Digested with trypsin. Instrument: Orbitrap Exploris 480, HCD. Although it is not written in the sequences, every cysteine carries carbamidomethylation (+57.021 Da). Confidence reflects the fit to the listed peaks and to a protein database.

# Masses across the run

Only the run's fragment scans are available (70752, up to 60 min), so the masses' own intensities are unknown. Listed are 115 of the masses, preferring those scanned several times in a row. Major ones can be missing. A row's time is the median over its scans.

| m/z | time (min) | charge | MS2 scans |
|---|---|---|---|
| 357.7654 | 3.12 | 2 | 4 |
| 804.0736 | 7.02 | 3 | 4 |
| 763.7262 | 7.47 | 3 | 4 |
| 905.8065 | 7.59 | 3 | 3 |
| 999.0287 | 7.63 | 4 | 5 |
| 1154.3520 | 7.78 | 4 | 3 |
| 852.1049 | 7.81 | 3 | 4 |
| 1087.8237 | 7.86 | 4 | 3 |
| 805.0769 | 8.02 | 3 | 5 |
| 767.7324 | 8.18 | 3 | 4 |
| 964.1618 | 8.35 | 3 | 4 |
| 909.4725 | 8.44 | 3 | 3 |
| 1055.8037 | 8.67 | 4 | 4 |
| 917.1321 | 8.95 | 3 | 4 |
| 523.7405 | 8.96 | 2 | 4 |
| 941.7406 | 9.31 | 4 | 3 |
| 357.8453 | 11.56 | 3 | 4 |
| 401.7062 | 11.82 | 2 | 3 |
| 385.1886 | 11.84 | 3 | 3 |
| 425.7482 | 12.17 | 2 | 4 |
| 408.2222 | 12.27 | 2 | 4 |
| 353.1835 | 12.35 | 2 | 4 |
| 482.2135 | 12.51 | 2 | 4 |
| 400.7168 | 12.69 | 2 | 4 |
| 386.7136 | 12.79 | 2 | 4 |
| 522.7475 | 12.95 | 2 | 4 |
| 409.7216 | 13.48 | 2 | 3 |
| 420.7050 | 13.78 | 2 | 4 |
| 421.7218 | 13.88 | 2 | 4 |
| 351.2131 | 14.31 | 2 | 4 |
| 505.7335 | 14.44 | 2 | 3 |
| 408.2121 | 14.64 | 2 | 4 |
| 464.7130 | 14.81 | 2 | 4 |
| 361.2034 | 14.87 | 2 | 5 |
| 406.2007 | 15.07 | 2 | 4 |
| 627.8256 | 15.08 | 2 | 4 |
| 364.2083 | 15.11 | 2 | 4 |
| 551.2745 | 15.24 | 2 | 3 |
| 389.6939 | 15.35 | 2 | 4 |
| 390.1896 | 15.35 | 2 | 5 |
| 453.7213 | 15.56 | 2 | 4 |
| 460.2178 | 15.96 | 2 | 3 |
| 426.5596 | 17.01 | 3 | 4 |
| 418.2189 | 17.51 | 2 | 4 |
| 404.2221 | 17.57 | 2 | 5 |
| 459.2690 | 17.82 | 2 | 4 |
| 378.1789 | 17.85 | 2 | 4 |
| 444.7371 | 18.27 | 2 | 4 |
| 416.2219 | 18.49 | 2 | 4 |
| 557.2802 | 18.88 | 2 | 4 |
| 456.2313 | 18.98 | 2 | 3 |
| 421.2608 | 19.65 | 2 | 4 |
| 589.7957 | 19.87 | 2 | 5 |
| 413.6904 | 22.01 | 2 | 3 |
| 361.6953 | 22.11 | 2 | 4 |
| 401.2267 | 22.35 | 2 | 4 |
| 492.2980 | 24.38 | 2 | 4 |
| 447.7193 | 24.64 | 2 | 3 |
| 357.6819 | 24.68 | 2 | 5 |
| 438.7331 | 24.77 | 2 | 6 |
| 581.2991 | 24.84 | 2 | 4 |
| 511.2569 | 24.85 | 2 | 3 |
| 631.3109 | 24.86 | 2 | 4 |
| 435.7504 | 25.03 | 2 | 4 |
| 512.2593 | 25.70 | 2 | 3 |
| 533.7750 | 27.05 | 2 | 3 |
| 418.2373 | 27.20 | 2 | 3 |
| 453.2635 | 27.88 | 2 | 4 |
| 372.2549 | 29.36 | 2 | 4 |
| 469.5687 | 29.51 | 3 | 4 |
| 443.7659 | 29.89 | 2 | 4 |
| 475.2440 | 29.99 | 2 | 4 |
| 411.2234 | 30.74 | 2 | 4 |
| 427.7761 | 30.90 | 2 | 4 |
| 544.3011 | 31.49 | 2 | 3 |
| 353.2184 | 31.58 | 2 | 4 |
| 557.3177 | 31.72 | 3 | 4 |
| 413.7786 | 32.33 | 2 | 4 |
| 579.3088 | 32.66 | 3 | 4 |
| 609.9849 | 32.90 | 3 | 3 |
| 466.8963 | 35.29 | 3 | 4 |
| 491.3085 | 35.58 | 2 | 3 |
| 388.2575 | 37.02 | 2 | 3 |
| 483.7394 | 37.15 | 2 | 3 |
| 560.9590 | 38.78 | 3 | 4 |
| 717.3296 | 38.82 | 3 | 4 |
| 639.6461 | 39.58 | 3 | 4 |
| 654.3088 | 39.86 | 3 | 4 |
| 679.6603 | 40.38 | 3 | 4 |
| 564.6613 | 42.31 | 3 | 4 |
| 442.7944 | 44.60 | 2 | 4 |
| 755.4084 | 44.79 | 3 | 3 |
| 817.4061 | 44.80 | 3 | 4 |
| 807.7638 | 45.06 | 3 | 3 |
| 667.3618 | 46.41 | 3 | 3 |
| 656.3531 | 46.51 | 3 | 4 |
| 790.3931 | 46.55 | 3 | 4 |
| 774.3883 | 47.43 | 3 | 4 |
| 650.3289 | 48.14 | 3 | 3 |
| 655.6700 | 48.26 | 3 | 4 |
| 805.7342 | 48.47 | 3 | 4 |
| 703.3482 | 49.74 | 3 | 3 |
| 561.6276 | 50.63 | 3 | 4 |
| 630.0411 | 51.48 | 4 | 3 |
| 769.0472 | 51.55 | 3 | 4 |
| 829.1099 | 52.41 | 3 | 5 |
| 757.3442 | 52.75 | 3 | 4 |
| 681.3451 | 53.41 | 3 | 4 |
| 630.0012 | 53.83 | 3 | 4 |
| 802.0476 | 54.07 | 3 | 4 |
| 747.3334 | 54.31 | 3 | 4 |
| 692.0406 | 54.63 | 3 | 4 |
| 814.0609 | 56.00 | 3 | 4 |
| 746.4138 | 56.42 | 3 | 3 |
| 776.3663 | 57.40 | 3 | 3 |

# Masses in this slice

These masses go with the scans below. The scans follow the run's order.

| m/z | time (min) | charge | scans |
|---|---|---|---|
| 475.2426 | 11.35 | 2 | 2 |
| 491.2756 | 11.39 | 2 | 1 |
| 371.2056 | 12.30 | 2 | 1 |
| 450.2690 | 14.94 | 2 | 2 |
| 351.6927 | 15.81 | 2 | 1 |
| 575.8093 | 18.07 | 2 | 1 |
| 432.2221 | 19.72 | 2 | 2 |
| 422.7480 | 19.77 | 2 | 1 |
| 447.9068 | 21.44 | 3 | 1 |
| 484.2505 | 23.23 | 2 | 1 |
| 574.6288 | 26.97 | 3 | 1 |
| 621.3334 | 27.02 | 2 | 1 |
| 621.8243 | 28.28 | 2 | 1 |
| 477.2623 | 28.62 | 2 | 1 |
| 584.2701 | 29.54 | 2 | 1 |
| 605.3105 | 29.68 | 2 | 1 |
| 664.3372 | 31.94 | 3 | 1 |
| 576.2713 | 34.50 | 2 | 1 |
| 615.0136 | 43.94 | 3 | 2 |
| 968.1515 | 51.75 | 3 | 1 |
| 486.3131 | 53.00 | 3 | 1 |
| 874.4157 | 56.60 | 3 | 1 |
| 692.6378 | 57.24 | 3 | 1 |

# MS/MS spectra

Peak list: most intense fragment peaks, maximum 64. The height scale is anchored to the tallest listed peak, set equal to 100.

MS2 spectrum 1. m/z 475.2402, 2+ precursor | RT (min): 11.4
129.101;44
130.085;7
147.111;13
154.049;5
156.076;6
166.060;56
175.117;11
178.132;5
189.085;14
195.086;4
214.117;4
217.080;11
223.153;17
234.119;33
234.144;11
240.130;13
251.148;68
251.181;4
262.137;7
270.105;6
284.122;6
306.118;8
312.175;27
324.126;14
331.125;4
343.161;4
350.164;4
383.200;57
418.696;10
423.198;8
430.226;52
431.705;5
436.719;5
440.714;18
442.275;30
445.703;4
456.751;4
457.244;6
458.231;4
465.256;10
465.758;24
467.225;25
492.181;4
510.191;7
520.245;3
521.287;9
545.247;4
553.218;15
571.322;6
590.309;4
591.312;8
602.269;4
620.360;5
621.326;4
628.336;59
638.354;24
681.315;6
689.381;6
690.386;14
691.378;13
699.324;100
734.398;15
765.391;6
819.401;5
Peptide: IHPGDPADK
Assignment confidence: secure, 99%
Competing matches: none found
Interpreted peaks:
y1-18 129.10
y1-17 130.09
y1 147.11
a2 223.15
b2 251.15
y2 262.14
int. PGD 270.11
int. DPA 284.12
y7^2+ 350.16
y8^2+ 418.70
y4 430.23
b5 520.25
y5 545.25
int. PGDPAD 553.22
y6 602.27
y7-18 681.32
y7 699.32

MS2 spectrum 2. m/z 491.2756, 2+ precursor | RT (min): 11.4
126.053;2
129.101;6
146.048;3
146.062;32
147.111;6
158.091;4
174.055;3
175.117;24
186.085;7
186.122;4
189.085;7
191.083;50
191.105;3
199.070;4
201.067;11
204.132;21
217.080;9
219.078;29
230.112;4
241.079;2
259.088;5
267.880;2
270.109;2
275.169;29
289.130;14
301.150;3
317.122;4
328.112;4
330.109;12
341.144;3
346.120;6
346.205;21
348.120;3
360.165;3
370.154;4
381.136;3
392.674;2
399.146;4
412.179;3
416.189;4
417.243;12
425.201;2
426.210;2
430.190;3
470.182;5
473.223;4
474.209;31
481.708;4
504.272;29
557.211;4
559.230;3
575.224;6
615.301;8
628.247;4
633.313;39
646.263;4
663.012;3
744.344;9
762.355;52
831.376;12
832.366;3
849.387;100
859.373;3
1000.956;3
Peptide: not identified

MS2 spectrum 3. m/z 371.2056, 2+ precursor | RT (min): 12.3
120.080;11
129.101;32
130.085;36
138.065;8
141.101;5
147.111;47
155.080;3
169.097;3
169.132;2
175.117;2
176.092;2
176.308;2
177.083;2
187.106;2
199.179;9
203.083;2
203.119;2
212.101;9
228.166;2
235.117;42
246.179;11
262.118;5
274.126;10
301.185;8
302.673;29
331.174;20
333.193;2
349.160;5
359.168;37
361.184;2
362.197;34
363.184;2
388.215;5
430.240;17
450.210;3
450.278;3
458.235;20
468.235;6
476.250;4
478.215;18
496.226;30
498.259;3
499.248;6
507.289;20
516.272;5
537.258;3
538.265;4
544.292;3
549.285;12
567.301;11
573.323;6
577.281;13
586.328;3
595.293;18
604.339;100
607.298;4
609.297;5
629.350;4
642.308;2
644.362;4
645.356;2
Peptide: HPGGFVK
Assignment confidence: secure, 99%
Competing matches: none found
Interpreted peaks:
imm. F 120.08
y1-18 129.10
y1-17 130.09
y1 147.11
int. PG 155.08
int. PGG 212.10
y2-18 228.17
b2 235.12
y2 246.18
int. GGF 262.12
b3-18 274.13
y6^2+ 302.67
b4 349.16
int. PGGF 359.17
int. GGFV 361.18
p-18^2+ 362.20
int. PGGFV 458.24
b5-18 478.22
b5 496.23
y5 507.29
a6 567.30
b6-18 577.28
b6 595.29
y6 604.34

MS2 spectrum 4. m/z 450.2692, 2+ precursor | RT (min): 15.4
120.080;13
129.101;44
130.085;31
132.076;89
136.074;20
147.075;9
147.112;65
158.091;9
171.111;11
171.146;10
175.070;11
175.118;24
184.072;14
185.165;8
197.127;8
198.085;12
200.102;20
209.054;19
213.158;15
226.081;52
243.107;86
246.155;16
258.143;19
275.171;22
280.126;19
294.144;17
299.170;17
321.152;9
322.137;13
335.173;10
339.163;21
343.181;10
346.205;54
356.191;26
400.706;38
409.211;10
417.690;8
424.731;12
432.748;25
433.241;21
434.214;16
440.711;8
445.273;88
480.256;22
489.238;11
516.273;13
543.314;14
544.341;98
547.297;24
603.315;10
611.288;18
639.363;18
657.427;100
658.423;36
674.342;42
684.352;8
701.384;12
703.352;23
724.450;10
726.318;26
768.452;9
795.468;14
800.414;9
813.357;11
Peptide: NQLVVAQK
Assignment confidence: secure, 99%
Competing matches: none found
Interpreted peaks:
y1-18 129.10
y1-17 130.09
y1 147.11
int. VA 171.11
int. LV-28 185.17
int. AQ 200.10
int. LV 213.16
b2-17 226.08
b2 243.11
y2-17 258.14
y2 275.17
int. VAQ 299.17
b3-17 339.16
y3 346.21
b3 356.19
y4 445.27
y5 544.34
y6 657.43
y7-17 768.45

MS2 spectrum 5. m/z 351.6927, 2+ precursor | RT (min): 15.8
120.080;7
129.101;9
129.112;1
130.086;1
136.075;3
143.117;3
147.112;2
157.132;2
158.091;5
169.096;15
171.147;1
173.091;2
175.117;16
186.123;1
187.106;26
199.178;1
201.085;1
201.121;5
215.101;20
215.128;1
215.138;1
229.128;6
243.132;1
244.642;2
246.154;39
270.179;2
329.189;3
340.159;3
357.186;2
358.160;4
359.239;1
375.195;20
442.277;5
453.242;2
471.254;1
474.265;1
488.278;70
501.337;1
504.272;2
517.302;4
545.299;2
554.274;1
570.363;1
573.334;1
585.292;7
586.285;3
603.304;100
Peptide: unassigned

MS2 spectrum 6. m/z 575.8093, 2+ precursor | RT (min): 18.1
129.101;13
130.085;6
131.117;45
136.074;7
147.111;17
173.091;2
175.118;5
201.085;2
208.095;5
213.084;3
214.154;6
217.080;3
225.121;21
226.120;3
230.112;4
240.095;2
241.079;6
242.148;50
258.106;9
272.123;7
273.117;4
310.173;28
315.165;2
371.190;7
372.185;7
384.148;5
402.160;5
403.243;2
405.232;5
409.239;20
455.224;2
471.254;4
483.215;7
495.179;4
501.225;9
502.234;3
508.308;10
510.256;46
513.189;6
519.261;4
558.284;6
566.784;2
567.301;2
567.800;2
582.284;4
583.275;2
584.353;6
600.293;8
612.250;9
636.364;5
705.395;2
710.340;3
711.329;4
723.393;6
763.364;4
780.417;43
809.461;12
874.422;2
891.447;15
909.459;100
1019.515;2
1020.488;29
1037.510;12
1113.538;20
Peptide: IQEGSQVVYK
Assignment confidence: secure, 99%
Competing matches: none found
Interpreted peaks:
y1-18 129.10
y1-17 130.09
imm. Y 136.07
y1 147.11
a2 214.15
b2-17 225.12
int. QE-28 230.11
int. QE-18 240.10
b2 242.15
int. QE 258.11
int. GSQ 273.12
y2 310.17
int. SQV 315.17
b3 371.19
int. GSQV 372.19
int. QEGS 402.16
y3 409.24
y4 508.31
y9-18^2+ 510.26
y9^2+ 519.26
y5 636.36
y6 723.39
y7 780.42
y8-18 891.45
y8 909.46
y9-17 1020.49
y9 1037.51

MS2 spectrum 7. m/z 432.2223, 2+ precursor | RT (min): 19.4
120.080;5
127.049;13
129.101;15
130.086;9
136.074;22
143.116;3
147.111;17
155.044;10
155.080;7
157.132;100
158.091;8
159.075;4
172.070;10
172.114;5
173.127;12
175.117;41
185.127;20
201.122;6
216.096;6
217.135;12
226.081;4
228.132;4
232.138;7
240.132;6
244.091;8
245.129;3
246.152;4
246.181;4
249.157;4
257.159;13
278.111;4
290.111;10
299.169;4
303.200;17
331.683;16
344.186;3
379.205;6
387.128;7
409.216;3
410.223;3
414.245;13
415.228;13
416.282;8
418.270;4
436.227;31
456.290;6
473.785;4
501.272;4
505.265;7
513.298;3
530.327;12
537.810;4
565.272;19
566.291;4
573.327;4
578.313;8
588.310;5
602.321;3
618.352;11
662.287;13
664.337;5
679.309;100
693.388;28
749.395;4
Peptide: AINEGFGR
Assignment confidence: secure, 99%
Competing matches: none found
Interpreted peaks:
imm. F 120.08
a2 157.13
y1-17 158.09
y1 175.12
b2 185.13
int. NE-28 216.10
int. NE-18 226.08
int. IN 228.13
y2 232.14
int. NE 244.09
b3 299.17
y3 379.21
y4 436.23
y5 565.27
y6-17 662.29
y6 679.31

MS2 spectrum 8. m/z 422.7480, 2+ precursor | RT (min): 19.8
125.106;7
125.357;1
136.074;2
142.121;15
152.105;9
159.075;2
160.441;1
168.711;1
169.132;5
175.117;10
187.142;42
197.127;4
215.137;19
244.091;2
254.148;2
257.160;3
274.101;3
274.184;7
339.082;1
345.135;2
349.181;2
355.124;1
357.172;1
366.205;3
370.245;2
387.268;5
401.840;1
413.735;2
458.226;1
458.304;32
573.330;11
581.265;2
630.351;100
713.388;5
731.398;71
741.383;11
Peptide: LTGDAIVR
Assignment confidence: secure, 99%
Competing matches: none found
Interpreted peaks:
int. TG 159.08
y1 175.12
a2 187.14
b2-18 197.13
b2 215.14
int. GDA 244.09
b3-18 254.15
y2-17 257.16
int. TGD 274.10
y2 274.18
int. TGDA 345.14
int. GDAI 357.17
y7^2+ 366.21
y3-17 370.25
y3 387.27
p-18^2+ 413.74
y4 458.30
y5 573.33
y6 630.35
y7-18 713.39
y7 731.40

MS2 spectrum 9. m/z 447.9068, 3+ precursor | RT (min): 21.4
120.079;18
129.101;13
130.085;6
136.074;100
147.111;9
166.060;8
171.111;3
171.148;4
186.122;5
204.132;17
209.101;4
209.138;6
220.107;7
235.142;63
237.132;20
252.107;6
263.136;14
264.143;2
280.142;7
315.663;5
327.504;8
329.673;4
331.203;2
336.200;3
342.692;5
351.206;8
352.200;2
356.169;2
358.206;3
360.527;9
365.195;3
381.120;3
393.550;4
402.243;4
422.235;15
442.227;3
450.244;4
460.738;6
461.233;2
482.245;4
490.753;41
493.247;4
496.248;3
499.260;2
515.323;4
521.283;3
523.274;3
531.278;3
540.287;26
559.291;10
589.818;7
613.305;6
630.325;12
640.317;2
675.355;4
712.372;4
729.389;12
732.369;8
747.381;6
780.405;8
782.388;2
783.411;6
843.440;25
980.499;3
Peptide: YVVHNVAHAFGK
Assignment confidence: secure, 99%
Competing matches: none found
Interpreted peaks:
imm. F 120.08
y1-18 129.10
y1-17 130.09
imm. Y 136.07
y1 147.11
int. VA 171.11
y2-18 186.12
y2 204.13
int. AH 209.10
int. VH-28 209.14
a2 235.14
int. VH 237.13
int. HN 252.11
b2 263.14
y6^2+ 315.66
y9^3+ 327.50
int. VVH 336.20
y3 351.21
int. HAF 356.17
y10^3+ 360.53
y11^3+ 393.55
y4 422.24
p-17^3+ 442.23
int. VVHN 450.24
b8^2+ 460.74
y9-17^2+ 482.25
y9^2+ 490.75
b9^2+ 496.25
b4 499.26
y10^2+ 540.29
y5 559.29
y11^2+ 589.82
b5 613.31
y6 630.33
b6 712.37
y7 729.39
b7 783.41
y8 843.44
y9 980.50

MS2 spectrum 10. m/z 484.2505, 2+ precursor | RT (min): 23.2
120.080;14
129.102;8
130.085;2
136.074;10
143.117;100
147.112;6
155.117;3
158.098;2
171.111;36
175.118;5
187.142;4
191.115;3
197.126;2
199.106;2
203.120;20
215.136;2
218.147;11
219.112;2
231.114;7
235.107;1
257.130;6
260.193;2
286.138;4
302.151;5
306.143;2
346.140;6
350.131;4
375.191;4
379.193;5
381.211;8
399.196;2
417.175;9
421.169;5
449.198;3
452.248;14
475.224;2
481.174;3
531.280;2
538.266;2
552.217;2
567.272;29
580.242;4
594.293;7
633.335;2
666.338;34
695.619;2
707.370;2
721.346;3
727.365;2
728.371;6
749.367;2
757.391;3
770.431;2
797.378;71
Peptide: AVMVDAYAK
Assignment confidence: secure, 99%
Competing matches: none found
Interpreted peaks:
y1-18 129.10
y1-17 130.09
imm. Y 136.07
a2 143.12
y1 147.11
b2 171.11
int. VM-28 203.12
y2 218.15
int. VM 231.11
int. AY 235.11
int. VDA 286.14
b3 302.15
int. AYA 306.14
int. MVD 346.14
int. DAY 350.13
y3 381.21
y7^2+ 399.20
int. MVDA 417.18
int. DAYA 421.17
int. VDAY 449.20
y4 452.25
y5 567.27
y6 666.34
y7 797.38

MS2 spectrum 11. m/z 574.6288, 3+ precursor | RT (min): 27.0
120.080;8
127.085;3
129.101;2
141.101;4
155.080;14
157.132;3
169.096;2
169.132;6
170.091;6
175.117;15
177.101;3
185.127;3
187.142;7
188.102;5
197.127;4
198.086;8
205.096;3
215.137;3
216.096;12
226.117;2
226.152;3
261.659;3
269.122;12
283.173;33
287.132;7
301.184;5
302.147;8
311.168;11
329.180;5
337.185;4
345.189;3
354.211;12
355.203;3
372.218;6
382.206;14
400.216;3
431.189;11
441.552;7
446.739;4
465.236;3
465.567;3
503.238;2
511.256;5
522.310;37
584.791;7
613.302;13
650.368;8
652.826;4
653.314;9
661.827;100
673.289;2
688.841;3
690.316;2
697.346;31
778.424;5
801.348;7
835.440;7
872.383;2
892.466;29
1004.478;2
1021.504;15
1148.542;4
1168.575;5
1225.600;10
Peptide: GGTIAPGFEGGQQPLHR
Assignment confidence: secure, 99%
Competing matches: none found
Interpreted peaks:
imm. F 120.08
int. PG-28 127.09
int. AP-28 141.10
int. PG 155.08
int. IA-28 157.13
int. AP 169.10
y1 175.12
int. GF-28 177.10
int. IA 185.13
int. TI-28 187.14
a3 188.10
int. TI-18 197.13
b3-18 198.09
int. GF 205.10
int. TI 215.14
b3 216.10
int. QP 226.12
y4^2+ 261.66
a4 301.18
int. PGF 302.15
b4-18 311.17
b4 329.18
a5 372.22
b5-18 382.21
b5 400.22
int. PGFE 431.19
y8^2+ 446.74
y9^2+ 511.26
y4 522.31
y10^2+ 584.79
y11^2+ 613.30
y5 650.37
y12-18^2+ 652.83
y12-17^2+ 653.31
y12^2+ 661.83
y13^2+ 697.35
y6 778.42
y7 835.44
y8 892.47
y9-17 1004.48
y9 1021.50
y10 1168.58
y11 1225.60

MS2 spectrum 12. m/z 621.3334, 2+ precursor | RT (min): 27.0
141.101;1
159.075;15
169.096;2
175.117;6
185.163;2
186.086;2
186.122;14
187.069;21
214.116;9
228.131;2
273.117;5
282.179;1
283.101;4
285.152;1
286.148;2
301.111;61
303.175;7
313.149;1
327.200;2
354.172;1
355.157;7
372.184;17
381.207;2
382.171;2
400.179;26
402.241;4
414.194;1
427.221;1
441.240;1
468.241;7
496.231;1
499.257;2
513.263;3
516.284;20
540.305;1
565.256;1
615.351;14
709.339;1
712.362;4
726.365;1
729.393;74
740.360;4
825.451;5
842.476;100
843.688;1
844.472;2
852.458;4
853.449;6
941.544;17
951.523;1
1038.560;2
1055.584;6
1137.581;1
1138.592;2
Peptide: DANVINVNVQR
Assignment confidence: secure, 99%
Competing matches: none found
Interpreted peaks:
a2 159.08
y1 175.12
int. AN 186.09
int. NV-28 186.12
b2 187.07
int. NV 214.12
int. IN 228.13
a3 273.12
b3-18 283.10
int. ANV 285.15
y2-17 286.15
b3 301.11
y2 303.18
int. NVI 327.20
a4 372.18
b4-18 382.17
b4 400.18
y3 402.24
int. NVIN 441.24
b5-17 496.23
y4-17 499.26
b5 513.26
y4 516.28
y5 615.35
b7-17 709.34
y6-17 712.36
b7 726.37
y6 729.39
y7-17 825.45
y7 842.48
y8 941.54
y9-17 1038.56
y9 1055.58

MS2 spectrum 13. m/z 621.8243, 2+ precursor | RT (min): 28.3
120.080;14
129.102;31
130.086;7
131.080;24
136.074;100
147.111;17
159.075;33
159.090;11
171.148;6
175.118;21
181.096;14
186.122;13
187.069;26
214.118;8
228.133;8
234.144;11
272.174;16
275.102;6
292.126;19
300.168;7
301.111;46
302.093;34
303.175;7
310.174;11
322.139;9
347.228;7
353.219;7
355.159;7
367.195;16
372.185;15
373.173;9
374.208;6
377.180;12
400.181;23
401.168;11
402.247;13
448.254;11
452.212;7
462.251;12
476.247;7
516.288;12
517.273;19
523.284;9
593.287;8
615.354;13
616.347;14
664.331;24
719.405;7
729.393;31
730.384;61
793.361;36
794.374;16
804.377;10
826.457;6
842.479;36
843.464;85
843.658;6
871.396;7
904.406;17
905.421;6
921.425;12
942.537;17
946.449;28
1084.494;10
Relative to scan 12, this peptide measures about 0.98 Da heavier. The peaks in common include scan 12's b2, b3, b4, y1, y2, y3, y4 and y5. Shifted by that mass: scan 12's y6 to 730.38, y7 to 843.46, y8 to 942.54.
Peptide: DANVIN[Deamidated]VNVQR
Assignment confidence: favoured, 80%
Competing matches: DANVINVN[Deamidated]VQR [outside chance, 15%]
Interpreted peaks under the best match:
a2 159.08
y1 175.12
b2 187.07
b3 301.11
y2 303.18
a4 372.19
b4 400.18
y3 402.25
y4 516.29
y5 615.35
y6 730.38
y7-17 826.46
y7 843.46
y8 942.54

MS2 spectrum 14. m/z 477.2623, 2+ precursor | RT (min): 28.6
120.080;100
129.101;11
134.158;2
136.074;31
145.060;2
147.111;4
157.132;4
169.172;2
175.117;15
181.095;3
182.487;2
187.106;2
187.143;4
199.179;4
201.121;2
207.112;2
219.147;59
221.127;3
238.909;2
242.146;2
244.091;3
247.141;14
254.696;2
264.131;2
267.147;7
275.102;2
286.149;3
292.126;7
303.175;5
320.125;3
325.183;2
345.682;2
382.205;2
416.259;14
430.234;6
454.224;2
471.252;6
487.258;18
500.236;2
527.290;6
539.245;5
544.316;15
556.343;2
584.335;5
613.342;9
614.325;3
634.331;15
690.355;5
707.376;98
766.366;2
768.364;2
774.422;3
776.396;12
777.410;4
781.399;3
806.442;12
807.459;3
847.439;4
Peptide: FVYQLQR
Assignment confidence: secure, 99%
Competing matches: none found
Interpreted peaks:
imm. F 120.08
imm. Y 136.07
y1 175.12
a2 219.15
int. QL 242.15
b2 247.14
int. YQ-28 264.13
y2-17 286.15
int. YQ 292.13
y2 303.18
y5-17^2+ 345.68
a3 382.21
y3 416.26
y4-17 527.29
y4 544.32
y5-17 690.36
y5 707.38
y6 806.44

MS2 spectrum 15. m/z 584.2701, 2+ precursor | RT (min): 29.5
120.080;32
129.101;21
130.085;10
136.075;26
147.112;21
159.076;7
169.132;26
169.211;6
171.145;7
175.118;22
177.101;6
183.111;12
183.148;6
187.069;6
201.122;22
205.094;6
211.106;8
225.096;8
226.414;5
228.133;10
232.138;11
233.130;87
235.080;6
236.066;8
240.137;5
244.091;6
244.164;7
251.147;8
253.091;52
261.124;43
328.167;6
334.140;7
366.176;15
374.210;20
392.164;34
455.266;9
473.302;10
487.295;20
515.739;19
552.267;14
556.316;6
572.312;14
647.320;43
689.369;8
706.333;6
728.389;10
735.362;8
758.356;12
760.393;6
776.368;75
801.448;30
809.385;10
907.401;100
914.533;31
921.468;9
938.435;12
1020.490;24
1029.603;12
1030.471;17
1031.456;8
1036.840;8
Peptide: M[Oxidation]LMECLAAGR
Assignment confidence: secure, 99%
Competing matches: none found
Interpreted peaks:
y1 175.12
y2 232.14
a2 233.13
b2 261.12
b3-64 328.17
y4 374.21
b3 392.16
y5 487.30
p-64^2+ 552.27
y6 647.32
y7-18 758.36
y7 776.37
y8 907.40
y9 1020.49

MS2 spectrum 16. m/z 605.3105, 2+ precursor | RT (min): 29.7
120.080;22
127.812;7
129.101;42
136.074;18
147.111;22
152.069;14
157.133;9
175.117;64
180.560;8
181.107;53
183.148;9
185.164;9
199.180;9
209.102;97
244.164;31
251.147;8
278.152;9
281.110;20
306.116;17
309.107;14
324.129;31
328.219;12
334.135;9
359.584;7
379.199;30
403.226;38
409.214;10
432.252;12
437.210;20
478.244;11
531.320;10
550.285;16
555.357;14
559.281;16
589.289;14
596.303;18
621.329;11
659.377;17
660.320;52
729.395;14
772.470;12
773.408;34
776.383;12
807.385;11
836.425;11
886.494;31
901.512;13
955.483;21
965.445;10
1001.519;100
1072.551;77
Peptide: HADLLAADLDR
Assignment confidence: probable, 90%
Competing matches: none found
Interpreted peaks:
y1 175.12
a2 181.11
b2 209.10
b3-18 306.12
b3 324.13
y3 403.23
a4 409.21
b4 437.21
y5 589.29
p-18^2+ 596.30
b6 621.33
y6 660.32
y7 773.41
b8 807.39
y8 886.49
y9 1001.52
y10 1072.55

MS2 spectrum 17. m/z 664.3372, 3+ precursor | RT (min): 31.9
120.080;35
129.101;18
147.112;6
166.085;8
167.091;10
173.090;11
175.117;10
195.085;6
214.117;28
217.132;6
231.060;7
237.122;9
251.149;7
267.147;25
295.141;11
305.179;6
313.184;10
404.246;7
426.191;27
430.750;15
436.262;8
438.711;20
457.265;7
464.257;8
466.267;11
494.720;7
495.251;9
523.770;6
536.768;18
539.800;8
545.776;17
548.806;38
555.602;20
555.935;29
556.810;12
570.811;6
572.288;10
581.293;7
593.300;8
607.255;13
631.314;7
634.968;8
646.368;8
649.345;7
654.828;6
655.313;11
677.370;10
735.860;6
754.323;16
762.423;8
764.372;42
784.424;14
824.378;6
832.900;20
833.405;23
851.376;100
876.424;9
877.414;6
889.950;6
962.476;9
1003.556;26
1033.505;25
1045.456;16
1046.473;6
Peptide: VNLHGGAIALGHPFGCSGAR
Assignment confidence: secure, 99%
Competing matches: none found
Interpreted peaks:
imm. F 120.08
int. HG-28 167.09
y1 175.12
int. HG 195.09
b2 214.12
int. LH 251.15
int. GAIA 313.18
y8^2+ 426.19
a4 436.26
b4 464.26
y9^2+ 494.72
y17^3+ 555.60
y17^3+ iso1 555.94
b12^2+ 570.81
y18^3+ 593.30
y6 607.26
y19^3+ 631.31
y15^2+ 735.86
y7 754.32
b8 762.42
y16^2+ 764.37
y17^2+ 832.90
y17^2+ iso1 833.41
y8 851.38
b11 1003.56
y10 1045.46

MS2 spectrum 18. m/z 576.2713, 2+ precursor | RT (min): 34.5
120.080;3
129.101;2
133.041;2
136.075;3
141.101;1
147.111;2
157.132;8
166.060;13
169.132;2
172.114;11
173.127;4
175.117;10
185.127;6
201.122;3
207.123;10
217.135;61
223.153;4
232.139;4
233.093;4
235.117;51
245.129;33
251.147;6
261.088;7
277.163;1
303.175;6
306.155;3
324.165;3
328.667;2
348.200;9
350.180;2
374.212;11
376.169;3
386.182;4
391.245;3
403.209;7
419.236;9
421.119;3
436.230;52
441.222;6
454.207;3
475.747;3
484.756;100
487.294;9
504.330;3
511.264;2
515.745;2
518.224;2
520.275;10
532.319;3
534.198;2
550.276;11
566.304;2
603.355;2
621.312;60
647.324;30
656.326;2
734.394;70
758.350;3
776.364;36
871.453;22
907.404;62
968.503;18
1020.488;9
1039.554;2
Against scan 15, this peptide measures about 16.00 Da lighter. Recurring here: scan 15's y1, y2, y4, y5, y6, y7, y8 and y9. Shifted by that mass: scan 15's b2 to 245.13, b3 to 376.17.
Peptide: MLMECLAAGR
Assignment confidence: secure, 99%
Competing matches: none found
Interpreted peaks:
imm. C(cam) 133.04
y1 175.12
a2 217.14
y2 232.14
b2 245.13
y3 303.18
y6^2+ 324.17
y4 374.21
b3 376.17
int. MEC 421.12
y8^2+ 454.21
y5 487.29
int. LMEC 534.20
y6 647.32
y7-18 758.35
y7 776.36
y8 907.40
y9 1020.49

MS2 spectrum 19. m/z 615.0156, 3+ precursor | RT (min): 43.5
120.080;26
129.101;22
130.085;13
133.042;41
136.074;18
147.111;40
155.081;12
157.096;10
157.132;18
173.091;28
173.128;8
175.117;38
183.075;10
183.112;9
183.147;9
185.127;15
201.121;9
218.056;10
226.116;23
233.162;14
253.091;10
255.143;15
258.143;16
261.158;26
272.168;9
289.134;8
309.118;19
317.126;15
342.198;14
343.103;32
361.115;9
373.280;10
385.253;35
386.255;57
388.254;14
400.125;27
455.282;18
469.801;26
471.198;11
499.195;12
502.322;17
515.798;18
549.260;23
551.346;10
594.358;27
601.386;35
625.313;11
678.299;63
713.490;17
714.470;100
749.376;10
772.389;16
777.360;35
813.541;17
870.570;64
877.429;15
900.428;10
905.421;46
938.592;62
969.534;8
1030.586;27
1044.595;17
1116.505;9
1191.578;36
Peptide: RFNMEVQPQLVLLQK
Assignment confidence: secure, 99%
Competing matches: none found
Interpreted peaks:
imm. F 120.08
y1-18 129.10
y1-17 130.09
y1 147.11
y2-17 258.14
y3 388.25
y8^2+ 469.80
b4 549.26
int. PQLVL 551.35
b5 678.30
y6 713.49
b6 777.36
a7 877.43
b7 905.42
y8 938.59

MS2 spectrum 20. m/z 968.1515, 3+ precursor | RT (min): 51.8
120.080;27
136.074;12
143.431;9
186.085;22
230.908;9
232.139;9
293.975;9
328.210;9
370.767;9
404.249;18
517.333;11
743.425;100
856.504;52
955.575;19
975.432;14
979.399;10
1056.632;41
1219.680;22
Peptide: GQPIFHYMGTSTFSEYTVLPEISVAK
Assignment confidence: probable, 90%
Competing matches: none found
Interpreted peaks:
imm. F 120.08
imm. Y 136.07
b2 186.09
y4 404.25
y5 517.33
y7 743.43
y8 856.50
y9 955.58
y10 1056.63
y11 1219.68

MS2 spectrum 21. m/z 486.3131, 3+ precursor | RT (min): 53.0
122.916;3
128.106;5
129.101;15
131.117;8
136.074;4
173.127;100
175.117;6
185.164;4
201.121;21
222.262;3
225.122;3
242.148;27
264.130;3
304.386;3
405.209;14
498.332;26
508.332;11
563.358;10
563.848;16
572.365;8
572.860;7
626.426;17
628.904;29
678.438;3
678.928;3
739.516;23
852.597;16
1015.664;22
Peptide: TVLQYLLKPILR
Assignment confidence: secure, 99%
Competing matches: none found
Interpreted peaks:
imm. Y 136.07
a2 173.13
y1 175.12
b2 201.12
int. LQ 242.15
int. LQY 405.21
y4 498.33
y8^2+ 508.33
y9-17^2+ 563.85
y9^2+ 572.37
y5 626.43
y10^2+ 628.90
y11^2+ 678.44
y6 739.52
y7 852.60
y8 1015.66

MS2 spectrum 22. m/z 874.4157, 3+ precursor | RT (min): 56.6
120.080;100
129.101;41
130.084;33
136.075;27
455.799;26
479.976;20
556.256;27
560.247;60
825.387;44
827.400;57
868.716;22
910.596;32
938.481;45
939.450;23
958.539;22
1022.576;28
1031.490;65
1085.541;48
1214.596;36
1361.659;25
Peptide: KGDCVPAVSQSMFEFLMDRFEK
Assignment confidence: probable, 90%
Competing matches: none found
Interpreted peaks:
imm. F 120.08
y1-18 129.10
y1-17 130.08
b11-18^2+ 556.26
b5 560.25
y6 825.39
b8 827.40
y7 938.48
y17^2+ 1031.49
y8 1085.54
y9 1214.60
y10 1361.66

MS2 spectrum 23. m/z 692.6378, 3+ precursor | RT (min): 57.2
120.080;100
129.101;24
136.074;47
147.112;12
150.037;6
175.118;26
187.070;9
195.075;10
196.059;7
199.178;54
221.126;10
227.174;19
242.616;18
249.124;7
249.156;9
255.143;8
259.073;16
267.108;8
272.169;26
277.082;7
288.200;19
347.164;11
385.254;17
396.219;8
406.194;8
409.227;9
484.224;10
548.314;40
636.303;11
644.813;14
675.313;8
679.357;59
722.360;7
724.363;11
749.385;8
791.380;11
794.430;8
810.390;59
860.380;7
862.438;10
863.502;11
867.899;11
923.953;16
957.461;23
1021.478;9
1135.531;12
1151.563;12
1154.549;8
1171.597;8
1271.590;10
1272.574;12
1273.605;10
Peptide: EM[Oxidation]YGQFENTFMMYLPR with an M+3 precursor
Assignment confidence: secure, 98%
Competing matches: none found
Interpreted peaks:
imm. F 120.08
imm. Y 136.07
y1 175.12
y2-17 255.14
b2-18 259.07
y2 272.17
b2 277.08
y3 385.25
y4 548.31
y5 679.36
y6 810.39
y7 957.46
y9-18 1154.55

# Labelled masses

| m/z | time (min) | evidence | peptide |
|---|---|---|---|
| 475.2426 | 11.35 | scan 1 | IHPGDPADK |
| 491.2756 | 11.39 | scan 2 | unlabelled |
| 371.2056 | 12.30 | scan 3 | HPGGFVK |
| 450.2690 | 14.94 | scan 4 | NQLVVAQK |
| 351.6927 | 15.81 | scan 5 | unlabelled |
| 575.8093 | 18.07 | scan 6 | IQEGSQVVYK |
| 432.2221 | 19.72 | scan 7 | AINEGFGR |
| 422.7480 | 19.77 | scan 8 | LTGDAIVR |
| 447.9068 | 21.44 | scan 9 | YVVHNVAHAFGK |
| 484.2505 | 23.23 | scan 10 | AVMVDAYAK |
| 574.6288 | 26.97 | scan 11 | GGTIAPGFEGGQQPLHR |
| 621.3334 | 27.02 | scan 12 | DANVINVNVQR |
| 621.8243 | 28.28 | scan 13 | DANVIN[Deamidated]VNVQR (site uncertain) |
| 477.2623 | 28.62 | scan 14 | FVYQLQR |
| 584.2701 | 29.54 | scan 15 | M[Oxidation]LMECLAAGR |
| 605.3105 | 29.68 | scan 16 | HADLLAADLDR |
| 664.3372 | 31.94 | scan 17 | VNLHGGAIALGHPFGCSGAR |
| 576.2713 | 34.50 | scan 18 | MLMECLAAGR |
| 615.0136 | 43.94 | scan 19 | RFNMEVQPQLVLLQK |
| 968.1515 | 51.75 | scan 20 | GQPIFHYMGTSTFSEYTVLPEISVAK |
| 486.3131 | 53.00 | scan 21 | TVLQYLLKPILR |
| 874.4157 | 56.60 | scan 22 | KGDCVPAVSQSMFEFLMDRFEK |
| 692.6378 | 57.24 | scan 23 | EM[Oxidation]YGQFENTFMMYLPR with an M+3 precursor |